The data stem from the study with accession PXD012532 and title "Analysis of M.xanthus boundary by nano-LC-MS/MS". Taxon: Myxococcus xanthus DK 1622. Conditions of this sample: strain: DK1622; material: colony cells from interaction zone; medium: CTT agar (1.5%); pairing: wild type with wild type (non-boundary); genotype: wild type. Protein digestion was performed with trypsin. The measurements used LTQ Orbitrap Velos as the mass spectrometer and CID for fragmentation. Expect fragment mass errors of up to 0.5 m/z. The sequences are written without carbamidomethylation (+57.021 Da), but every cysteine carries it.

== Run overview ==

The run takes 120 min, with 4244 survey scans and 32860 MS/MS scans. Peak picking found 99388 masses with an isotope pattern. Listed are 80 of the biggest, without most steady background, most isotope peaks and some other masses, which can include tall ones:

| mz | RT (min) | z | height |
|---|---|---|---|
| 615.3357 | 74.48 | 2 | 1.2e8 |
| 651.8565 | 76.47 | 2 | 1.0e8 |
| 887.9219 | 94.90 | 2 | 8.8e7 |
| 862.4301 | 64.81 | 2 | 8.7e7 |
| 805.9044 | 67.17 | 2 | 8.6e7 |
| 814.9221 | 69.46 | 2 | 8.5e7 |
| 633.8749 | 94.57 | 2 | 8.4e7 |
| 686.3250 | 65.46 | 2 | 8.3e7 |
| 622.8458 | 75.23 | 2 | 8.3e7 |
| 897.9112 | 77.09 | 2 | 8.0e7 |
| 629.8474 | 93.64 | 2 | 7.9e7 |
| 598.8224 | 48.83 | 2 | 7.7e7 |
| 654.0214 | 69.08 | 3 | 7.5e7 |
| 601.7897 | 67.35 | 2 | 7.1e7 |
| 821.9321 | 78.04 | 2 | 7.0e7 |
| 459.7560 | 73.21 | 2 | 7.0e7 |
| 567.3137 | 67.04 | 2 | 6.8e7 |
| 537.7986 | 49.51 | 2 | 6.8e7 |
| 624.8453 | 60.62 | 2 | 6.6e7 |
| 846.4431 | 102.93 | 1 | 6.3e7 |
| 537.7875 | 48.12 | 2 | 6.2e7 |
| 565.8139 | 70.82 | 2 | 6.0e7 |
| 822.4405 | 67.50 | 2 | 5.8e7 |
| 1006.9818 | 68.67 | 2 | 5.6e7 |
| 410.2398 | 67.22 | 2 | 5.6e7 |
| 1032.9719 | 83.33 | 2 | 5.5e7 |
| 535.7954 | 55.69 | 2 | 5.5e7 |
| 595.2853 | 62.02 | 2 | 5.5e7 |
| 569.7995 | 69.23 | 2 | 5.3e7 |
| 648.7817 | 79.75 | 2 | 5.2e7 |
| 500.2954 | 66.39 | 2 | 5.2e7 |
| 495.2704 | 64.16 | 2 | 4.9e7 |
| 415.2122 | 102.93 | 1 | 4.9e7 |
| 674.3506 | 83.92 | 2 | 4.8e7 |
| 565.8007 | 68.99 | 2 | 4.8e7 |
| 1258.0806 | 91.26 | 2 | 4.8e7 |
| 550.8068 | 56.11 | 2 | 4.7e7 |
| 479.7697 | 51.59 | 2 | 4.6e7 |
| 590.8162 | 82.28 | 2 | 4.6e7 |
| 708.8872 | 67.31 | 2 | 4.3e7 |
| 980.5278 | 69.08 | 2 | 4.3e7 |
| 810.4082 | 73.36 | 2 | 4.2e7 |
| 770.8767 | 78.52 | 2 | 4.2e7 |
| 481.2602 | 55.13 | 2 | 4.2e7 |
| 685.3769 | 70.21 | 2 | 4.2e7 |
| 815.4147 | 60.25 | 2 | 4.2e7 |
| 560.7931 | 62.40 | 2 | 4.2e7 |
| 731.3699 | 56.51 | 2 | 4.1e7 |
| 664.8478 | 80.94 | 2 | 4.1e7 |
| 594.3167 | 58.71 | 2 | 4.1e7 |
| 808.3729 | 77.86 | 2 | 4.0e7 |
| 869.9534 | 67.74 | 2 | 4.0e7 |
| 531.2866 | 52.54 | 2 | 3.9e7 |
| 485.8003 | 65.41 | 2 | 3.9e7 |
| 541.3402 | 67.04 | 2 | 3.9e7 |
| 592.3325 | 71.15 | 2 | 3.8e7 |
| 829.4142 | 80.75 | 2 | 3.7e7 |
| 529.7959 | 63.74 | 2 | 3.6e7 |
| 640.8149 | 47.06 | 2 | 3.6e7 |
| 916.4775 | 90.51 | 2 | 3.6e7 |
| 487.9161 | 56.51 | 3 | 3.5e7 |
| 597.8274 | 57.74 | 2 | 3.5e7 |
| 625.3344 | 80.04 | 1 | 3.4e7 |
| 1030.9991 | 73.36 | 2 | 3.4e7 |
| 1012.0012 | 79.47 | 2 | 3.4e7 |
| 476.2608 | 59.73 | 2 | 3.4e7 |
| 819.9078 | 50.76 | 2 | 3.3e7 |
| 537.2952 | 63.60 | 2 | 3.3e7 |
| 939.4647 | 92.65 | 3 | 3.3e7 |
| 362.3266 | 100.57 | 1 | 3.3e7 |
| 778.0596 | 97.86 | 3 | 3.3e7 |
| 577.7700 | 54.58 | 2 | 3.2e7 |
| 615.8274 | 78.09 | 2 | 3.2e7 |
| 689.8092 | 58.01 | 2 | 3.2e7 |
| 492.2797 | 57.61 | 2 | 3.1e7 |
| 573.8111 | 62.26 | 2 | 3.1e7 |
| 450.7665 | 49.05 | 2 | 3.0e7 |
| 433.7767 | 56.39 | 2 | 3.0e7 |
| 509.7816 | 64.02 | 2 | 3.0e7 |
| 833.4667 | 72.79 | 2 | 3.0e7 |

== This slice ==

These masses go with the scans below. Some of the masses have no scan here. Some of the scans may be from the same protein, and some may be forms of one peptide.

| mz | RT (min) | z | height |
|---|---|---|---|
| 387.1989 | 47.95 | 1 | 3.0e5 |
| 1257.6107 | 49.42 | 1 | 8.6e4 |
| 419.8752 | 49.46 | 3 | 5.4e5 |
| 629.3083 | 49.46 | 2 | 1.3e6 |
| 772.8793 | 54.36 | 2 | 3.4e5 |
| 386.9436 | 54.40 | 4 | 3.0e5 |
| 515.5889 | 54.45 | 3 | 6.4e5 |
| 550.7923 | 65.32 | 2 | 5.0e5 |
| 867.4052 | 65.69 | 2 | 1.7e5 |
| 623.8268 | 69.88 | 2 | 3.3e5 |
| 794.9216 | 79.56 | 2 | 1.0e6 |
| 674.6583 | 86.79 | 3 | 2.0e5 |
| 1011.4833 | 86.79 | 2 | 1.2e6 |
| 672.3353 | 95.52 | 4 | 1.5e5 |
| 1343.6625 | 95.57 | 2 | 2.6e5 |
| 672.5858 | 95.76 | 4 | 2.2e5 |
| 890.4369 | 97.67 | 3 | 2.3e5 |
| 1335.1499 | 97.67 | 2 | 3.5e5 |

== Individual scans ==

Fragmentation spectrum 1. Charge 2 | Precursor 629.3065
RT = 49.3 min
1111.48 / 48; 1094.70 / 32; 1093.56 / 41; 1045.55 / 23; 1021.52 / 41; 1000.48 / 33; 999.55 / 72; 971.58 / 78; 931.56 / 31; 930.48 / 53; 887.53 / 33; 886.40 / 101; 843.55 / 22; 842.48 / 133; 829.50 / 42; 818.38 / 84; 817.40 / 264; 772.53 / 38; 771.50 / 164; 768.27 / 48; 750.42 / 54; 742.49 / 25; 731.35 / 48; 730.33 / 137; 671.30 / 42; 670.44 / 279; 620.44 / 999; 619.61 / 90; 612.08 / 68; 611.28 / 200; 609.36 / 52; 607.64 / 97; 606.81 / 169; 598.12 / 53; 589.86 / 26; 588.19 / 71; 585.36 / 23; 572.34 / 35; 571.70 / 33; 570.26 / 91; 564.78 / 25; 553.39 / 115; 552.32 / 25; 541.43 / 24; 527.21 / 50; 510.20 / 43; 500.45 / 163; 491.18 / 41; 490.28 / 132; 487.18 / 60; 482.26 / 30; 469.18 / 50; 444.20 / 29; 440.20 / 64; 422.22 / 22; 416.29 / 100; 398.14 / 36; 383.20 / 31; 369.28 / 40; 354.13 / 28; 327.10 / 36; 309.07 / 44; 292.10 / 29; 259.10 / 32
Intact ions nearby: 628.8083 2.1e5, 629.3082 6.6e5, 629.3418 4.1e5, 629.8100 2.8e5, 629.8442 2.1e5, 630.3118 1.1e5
Best candidate: EELGSDHPFVK, confident
Source protein: Dipeptidyl-peptidase (MXAN_3774, Q1D5W7)
Peak annotations:
  259.10 b2
  354.13 b3-18
  490.28 y4
  491.18 y4 isotope
  500.45 y9(2+)
  620.44 p-18(2+)
  742.49 y6
  750.42 b7-18
  768.27 b7
  829.50 y7
  886.40 y8
  887.53 y8 isotope
  999.55 y9
  1000.48 y9 isotope
  1093.56 b10-18
  1094.70 b10-18 isotope

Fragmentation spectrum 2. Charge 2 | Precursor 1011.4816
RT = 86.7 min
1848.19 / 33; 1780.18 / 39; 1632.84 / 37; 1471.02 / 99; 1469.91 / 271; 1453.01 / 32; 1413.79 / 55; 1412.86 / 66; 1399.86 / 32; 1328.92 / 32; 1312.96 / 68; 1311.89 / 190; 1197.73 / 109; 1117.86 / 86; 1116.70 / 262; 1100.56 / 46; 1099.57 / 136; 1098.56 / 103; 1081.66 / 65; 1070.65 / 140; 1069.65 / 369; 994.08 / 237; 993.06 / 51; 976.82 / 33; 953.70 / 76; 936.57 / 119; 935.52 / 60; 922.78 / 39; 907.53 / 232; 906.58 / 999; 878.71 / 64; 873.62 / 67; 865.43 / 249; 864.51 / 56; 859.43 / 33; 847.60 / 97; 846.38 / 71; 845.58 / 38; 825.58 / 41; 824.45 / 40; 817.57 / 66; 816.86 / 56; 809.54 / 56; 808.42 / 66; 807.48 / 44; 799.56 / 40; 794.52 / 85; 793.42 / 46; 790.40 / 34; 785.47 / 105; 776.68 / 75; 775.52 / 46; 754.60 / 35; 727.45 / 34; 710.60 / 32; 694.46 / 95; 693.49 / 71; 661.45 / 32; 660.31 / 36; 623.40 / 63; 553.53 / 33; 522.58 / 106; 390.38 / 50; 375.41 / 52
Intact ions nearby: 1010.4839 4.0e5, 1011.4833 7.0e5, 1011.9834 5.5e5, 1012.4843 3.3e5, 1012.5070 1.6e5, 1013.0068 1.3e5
Best candidate: FEIYGTNQYPDATFSLR, confident
Source protein: Dipeptidyl-peptidase (MXAN_3774, Q1D5W7)
Peak annotations:
  375.41 y3
  390.38 b3
  522.58 y4
  553.53 b4
  623.40 y5
  693.49 b6-18
  694.46 y6
  807.48 b7-18
  825.58 b7
  873.62 y15(2+)
  906.58 y8
  907.53 y8 isotope
  935.52 b8-18
  936.57 b8-17
  953.70 b8
  1069.65 y9
  1070.65 y9 isotope
  1098.56 b9-18
  1099.57 b9-17
  1100.56 b9-17 isotope
  1116.70 b9
  1117.86 b9 isotope
  1197.73 y10
  1311.89 y11
  1312.96 y11 isotope
  1328.92 b11
  1399.86 b12
  1412.86 y12
  1413.79 y12 isotope
  1469.91 y13
  1471.02 y13 isotope
  1632.84 y14
  1848.19 b16

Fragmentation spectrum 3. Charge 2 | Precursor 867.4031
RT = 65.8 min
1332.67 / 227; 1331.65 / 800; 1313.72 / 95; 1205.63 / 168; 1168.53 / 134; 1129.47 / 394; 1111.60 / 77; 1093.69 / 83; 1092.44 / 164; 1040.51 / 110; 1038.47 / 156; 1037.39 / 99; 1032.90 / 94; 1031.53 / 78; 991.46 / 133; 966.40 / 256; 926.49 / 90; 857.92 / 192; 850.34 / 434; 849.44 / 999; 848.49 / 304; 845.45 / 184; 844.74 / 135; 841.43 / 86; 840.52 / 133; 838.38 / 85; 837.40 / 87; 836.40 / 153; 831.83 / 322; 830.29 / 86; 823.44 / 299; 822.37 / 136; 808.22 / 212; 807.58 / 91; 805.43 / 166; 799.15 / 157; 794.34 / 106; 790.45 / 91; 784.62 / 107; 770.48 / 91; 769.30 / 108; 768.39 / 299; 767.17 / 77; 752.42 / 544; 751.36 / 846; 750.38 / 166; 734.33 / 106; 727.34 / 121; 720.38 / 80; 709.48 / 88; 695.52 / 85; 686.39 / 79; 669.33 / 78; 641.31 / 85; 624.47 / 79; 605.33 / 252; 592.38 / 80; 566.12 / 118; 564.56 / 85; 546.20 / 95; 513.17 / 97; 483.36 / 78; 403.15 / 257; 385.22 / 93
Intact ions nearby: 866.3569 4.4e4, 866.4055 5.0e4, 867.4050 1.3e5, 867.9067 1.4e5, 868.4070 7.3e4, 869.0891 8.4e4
Best candidate: SKFEIYGTNQYPDAT, confident
Source protein: Dipeptidyl-peptidase (MXAN_3774, Q1D5W7)
Peak annotations:
  403.15 y4
  566.12 y5
  605.33 b5
  750.38 b6-18
  751.36 b6-17
  768.39 b6
  769.30 b6 isotope
  926.49 b8
  966.40 y9
  1040.51 b9
  1111.60 y10-18
  1129.47 y10
  1168.53 b10
  1331.65 b11
  1332.67 b11 isotope

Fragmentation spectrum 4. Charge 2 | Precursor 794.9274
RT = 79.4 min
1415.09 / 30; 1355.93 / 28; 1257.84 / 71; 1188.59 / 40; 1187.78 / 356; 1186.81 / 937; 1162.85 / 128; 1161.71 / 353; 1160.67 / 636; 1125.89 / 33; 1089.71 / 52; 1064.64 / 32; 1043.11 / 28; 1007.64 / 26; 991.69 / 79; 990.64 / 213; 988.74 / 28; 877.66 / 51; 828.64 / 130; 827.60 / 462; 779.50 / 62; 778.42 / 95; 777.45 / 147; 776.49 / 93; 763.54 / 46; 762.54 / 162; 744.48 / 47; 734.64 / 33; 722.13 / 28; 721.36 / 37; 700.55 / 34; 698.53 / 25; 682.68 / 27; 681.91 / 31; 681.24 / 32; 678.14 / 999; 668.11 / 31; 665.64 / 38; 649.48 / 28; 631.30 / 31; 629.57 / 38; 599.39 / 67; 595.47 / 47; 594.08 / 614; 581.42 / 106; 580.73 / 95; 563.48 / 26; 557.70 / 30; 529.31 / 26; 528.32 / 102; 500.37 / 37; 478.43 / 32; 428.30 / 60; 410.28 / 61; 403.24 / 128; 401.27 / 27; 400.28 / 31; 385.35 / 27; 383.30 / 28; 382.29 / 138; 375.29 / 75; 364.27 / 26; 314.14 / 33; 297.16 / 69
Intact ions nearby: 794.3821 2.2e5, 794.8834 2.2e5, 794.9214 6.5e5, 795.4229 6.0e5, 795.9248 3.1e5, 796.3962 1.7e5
Best candidate: FSPAPVYPELEIAR, confident
Source protein: Dipeptidyl-peptidase (MXAN_3774, Q1D5W7)
Peak annotations:
  375.29 a4
  385.35 b4-18
  403.24 b4
  500.37 b5
  581.42 b6-18
  594.08 y10(2+)
  599.39 b6
  629.57 y11(2+)
  678.14 y12(2+)
  744.48 b7-18
  762.54 b7
  763.54 b7 isotope
  827.60 y7
  828.64 y7 isotope
  988.74 b9
  990.64 y8
  991.69 y8 isotope
  1089.71 y9
  1186.81 y10
  1187.78 y10 isotope
  1257.84 y11

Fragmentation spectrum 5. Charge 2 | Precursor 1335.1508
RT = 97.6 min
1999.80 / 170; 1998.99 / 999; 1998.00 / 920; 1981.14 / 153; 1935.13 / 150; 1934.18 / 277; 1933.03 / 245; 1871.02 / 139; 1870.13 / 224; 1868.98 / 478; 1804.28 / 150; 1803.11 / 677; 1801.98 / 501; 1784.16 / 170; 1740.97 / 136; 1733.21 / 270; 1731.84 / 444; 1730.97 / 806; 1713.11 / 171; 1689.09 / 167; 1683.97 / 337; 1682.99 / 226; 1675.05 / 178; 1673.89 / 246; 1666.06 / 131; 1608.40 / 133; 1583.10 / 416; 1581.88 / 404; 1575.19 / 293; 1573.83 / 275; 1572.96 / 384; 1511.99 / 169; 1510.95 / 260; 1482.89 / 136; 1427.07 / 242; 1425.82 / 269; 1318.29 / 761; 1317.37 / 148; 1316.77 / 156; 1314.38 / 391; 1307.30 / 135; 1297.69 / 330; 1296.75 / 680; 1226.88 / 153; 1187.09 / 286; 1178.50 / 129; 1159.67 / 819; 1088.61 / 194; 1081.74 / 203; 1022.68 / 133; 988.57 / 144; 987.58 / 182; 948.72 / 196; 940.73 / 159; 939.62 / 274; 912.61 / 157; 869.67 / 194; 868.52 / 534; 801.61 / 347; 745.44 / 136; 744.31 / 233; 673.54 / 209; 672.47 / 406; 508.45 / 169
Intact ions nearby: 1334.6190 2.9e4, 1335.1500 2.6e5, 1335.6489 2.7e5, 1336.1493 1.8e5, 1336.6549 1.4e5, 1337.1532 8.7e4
Best candidate: [Gln->pyro-Glu]-QVSPITQMAGTFEHATGEEPFALPK, confident
Source protein: Dipeptidyl-peptidase (MXAN_3774, Q1D5W7)
Peak annotations:
  508.45 b5
  672.47 y6
  673.54 y6 isotope
  801.61 y7
  868.52 b8
  869.67 b8 isotope
  912.61 y8-18
  939.62 b9
  940.73 b9 isotope
  987.58 y9
  988.57 y9 isotope
  1081.74 y20(2+)
  1088.61 y10
  1159.67 y11
  1296.75 y12
  1297.69 y12 isotope
  1425.82 y13
  1510.95 b14
  1511.99 b14 isotope
  1572.96 y14
  1573.83 y14 isotope
  1581.88 b15
  1673.89 y15
  1675.05 y15 isotope
  1682.99 b16
  1730.97 y16
  1731.84 y16 isotope
  1801.98 y17
  1803.11 y17 isotope
  1868.98 b18
  1870.13 b18 isotope
  1933.03 y18
  1934.18 y18 isotope
  1998.00 b19
  1998.99 b19 isotope

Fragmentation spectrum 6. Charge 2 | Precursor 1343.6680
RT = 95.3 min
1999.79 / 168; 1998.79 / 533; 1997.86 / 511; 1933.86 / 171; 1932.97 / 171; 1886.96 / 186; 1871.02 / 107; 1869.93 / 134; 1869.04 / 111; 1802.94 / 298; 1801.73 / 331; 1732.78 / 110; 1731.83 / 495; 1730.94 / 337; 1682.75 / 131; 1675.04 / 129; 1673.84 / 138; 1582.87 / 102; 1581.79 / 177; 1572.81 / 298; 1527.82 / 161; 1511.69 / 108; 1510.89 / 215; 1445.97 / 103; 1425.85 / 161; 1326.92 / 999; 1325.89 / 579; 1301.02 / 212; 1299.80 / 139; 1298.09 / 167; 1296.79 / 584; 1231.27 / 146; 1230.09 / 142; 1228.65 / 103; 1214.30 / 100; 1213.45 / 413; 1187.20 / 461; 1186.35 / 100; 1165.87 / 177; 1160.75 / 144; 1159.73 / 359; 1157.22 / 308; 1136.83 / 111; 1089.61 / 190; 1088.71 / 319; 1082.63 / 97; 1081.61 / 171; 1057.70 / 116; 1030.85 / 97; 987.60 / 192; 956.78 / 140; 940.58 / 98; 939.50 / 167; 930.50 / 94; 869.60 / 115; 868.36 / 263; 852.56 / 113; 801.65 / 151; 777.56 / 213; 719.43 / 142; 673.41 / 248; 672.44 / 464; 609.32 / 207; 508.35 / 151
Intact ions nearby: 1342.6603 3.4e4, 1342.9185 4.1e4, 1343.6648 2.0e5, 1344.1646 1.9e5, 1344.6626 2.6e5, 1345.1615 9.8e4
Against scan 5, this peptide measures about 17.03 Da heavier. Recurring here: that scan's y11, y12, y13, y14, y15, y16, y18 and y20(2+). Moved by the same mass: scan 5's b14 to 1527.82.
Best candidate: QVSPITQMAGTFEHATGEEPFALPK, confident
Source protein: Dipeptidyl-peptidase (MXAN_3774, Q1D5W7)
Peak annotations:
  508.35 b5-17
  609.32 b6-17
  672.44 y6
  673.41 y6 isotope
  801.65 y7
  930.50 y8
  939.50 b9-17
  940.58 b9-17 isotope
  987.60 y9
  1081.61 y20(2+)
  1088.71 y10
  1089.61 y10 isotope
  1159.73 y11
  1160.75 y11 isotope
  1165.87 b22(2+)
  1230.09 y23(2+)
  1296.79 y12
  1425.85 y13
  1527.82 b14
  1572.81 y14
  1581.79 b15-17
  1582.87 b15-17 isotope
  1673.84 y15
  1675.04 y15 isotope
  1730.94 y16
  1932.97 y18
  1933.86 y18 isotope

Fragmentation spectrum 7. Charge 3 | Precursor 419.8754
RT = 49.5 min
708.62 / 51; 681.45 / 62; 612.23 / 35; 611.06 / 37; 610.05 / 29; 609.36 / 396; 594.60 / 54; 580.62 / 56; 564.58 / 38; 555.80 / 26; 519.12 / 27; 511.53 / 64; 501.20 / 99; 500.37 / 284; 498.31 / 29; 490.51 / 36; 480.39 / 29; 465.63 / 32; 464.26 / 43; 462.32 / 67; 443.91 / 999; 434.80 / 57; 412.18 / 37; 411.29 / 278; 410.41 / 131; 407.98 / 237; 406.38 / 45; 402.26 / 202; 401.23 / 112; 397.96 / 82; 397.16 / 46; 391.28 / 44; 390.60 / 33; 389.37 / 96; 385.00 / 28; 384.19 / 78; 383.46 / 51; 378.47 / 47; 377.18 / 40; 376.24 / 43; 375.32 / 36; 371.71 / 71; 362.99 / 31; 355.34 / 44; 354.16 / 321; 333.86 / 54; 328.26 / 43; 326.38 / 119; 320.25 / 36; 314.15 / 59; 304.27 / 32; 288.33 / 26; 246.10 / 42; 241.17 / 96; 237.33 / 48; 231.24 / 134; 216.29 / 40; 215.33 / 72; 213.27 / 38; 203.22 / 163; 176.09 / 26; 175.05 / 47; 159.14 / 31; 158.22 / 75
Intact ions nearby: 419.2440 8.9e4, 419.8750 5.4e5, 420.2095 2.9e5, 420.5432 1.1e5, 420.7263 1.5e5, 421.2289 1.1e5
Best candidate: EELGSDHPFVK, confident
Source protein: Dipeptidyl-peptidase (MXAN_3774, Q1D5W7)
Peak annotations:
  231.24 a2
  241.17 b2-18
  246.10 y2
  354.16 b3-18
  355.34 b3-18 isotope
  401.23 a4
  411.29 b4-18
  412.18 b4-18 isotope
  443.91 y8(2+)
  500.37 y9(2+)

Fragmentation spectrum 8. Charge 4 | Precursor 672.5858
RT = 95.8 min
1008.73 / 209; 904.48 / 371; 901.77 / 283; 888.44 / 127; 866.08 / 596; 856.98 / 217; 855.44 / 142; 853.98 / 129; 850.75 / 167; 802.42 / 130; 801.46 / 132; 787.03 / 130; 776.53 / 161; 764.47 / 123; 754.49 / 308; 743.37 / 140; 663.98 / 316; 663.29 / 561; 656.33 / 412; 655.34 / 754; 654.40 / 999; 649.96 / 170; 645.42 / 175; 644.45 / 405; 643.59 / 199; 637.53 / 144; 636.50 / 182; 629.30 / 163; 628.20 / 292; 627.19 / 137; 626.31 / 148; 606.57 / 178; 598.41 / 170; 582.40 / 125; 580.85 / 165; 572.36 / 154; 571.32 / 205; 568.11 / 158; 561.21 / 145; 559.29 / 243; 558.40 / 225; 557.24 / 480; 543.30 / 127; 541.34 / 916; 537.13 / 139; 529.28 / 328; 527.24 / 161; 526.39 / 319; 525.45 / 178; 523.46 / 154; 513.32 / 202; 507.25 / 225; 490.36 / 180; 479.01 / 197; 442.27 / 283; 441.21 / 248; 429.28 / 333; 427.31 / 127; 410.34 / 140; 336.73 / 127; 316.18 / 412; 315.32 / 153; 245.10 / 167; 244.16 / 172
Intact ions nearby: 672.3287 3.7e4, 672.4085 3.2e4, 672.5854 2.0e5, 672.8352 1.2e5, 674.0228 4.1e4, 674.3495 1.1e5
Best candidate: QVSPITQMAGTFEHATGEEPFALPK as its M+1 isotope, probable
Source protein: Dipeptidyl-peptidase (MXAN_3774, Q1D5W7)
Peak annotations:
  244.16 y2
  315.32 b3
  410.34 y4-18
  507.25 b5-18 or b10(2+)
  525.45 b5
  557.24 y5-18
  558.40 y5-18 isotope
  626.31 b6
  654.40 y6-18
  754.49 b7
  764.47 b14(2+)
  787.03 y14(2+)
  801.46 y7
  850.75 b16(2+)
  866.08 y16(2+)
  901.77 y17(2+)

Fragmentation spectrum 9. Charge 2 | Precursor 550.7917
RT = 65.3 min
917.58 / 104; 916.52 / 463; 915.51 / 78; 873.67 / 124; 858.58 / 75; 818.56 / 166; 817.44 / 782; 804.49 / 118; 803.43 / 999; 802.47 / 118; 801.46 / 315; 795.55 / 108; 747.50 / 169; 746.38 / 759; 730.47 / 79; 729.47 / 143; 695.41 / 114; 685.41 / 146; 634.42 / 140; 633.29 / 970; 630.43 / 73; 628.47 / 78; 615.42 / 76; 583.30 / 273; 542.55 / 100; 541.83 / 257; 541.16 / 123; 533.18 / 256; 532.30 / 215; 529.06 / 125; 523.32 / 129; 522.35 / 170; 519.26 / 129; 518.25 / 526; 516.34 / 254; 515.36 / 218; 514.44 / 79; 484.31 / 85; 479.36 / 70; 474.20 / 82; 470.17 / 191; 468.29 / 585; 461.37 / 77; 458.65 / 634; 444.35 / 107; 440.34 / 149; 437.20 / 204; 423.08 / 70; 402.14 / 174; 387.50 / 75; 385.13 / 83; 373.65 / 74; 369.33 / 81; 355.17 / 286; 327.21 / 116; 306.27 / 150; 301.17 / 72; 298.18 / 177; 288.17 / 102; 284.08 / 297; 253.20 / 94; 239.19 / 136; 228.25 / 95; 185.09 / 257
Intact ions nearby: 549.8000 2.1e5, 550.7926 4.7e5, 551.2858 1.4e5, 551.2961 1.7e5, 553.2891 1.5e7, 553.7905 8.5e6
Best candidate: LAVALDPDMR, confident
Source protein: Dipeptidyl-peptidase (MXAN_3774, Q1D5W7)
Peak annotations:
  185.09 b2
  284.08 b3
  288.17 y2-18
  306.27 y2
  327.21 a4
  355.17 b4
  373.65 y6(2+)
  440.34 a5
  458.65 y8(2+)
  468.29 b5
  518.25 y4
  519.26 y4 isotope
  541.83 p-18(2+)
  583.30 b6
  633.29 y5
  634.42 y5 isotope
  746.38 y6
  747.50 y6 isotope
  795.55 b8
  817.44 y7
  818.56 y7 isotope
  916.52 y8
  917.58 y8 isotope

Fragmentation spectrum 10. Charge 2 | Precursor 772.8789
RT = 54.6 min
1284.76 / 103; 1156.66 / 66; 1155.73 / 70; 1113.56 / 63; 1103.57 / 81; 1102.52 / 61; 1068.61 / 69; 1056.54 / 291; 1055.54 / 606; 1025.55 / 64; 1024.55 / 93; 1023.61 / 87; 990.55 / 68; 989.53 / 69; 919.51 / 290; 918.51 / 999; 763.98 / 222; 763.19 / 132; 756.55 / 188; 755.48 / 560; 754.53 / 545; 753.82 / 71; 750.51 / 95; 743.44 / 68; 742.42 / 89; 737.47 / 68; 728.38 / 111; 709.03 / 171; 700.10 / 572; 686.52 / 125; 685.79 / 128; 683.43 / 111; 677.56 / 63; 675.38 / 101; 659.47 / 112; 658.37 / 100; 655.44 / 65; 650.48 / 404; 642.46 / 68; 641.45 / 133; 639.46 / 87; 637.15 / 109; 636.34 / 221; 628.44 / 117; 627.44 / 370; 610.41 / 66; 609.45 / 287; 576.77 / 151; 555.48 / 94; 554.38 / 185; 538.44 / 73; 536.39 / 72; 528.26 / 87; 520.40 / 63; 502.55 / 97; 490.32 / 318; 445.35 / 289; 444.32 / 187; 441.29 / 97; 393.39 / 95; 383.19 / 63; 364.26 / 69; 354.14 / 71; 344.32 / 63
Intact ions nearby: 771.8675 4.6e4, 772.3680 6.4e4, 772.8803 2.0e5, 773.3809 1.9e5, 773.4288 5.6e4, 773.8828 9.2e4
Against scan 1, this peptide measures about 287.14 Da heavier. Shared peaks include that scan's y4 and y6. Shifted by that mass: that scan's b7 to 1055.54 (b9 here).
Best candidate: MREELGSDHPFVK, confident
Source protein: Dipeptidyl-peptidase (MXAN_3774, Q1D5W7)
Peak annotations:
  393.39 y3
  490.32 y4
  528.26 b4-18
  609.45 y5-18
  627.44 y5
  628.44 y5 isotope
  641.45 b5-18
  650.48 b11(2+)
  659.47 b5
  700.10 b12(2+)
  742.42 y6
  763.98 p-18(2+)
  918.51 b8
  919.51 b8 isotope
  1055.54 b9
  1056.54 b9 isotope

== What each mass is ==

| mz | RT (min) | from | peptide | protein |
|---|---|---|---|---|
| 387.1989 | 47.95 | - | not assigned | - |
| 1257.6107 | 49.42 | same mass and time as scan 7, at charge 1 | EELGSDHPFVK | Dipeptidyl-peptidase (Q1D5W7) |
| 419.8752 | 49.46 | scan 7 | EELGSDHPFVK | Dipeptidyl-peptidase (Q1D5W7) |
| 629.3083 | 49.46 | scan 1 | EELGSDHPFVK | Dipeptidyl-peptidase (Q1D5W7) |
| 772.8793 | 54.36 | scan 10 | MREELGSDHPFVK | Dipeptidyl-peptidase (Q1D5W7) |
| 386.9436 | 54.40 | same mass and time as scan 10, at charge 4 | MREELGSDHPFVK | Dipeptidyl-peptidase (Q1D5W7) |
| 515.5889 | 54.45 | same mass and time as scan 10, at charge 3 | MREELGSDHPFVK | Dipeptidyl-peptidase (Q1D5W7) |
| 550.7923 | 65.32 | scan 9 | LAVALDPDMR | Dipeptidyl-peptidase (Q1D5W7) |
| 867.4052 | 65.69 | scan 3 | SKFEIYGTNQYPDAT | Dipeptidyl-peptidase (Q1D5W7) |
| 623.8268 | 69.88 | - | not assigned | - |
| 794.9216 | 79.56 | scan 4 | FSPAPVYPELEIAR | Dipeptidyl-peptidase (Q1D5W7) |
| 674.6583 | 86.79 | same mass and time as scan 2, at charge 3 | FEIYGTNQYPDATFSLR | Dipeptidyl-peptidase (Q1D5W7) |
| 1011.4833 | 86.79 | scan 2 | FEIYGTNQYPDATFSLR | Dipeptidyl-peptidase (Q1D5W7) |
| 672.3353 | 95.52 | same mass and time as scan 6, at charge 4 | QVSPITQMAGTFEHATGEEPFALPK | Dipeptidyl-peptidase (Q1D5W7) |
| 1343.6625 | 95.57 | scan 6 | QVSPITQMAGTFEHATGEEPFALPK | Dipeptidyl-peptidase (Q1D5W7) |
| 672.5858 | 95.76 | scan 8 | QVSPITQMAGTFEHATGEEPFALPK as its M+1 isotope | Dipeptidyl-peptidase (Q1D5W7) |
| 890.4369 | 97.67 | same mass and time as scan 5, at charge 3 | [Gln->pyro-Glu]-QVSPITQMAGTFEHATGEEPFALPK | Dipeptidyl-peptidase (Q1D5W7) |
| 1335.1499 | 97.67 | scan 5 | [Gln->pyro-Glu]-QVSPITQMAGTFEHATGEEPFALPK | Dipeptidyl-peptidase (Q1D5W7) |

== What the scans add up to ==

- Scans 1, 2, 3, 4, 5, 6, 7, 8, 9 and 10: 7 peptides of Dipeptidyl-peptidase (MXAN_3774, Q1D5W7). These scans cover residues 438-451, 459-471, 519-528, 552-570 and 585-609 of its 714 residues.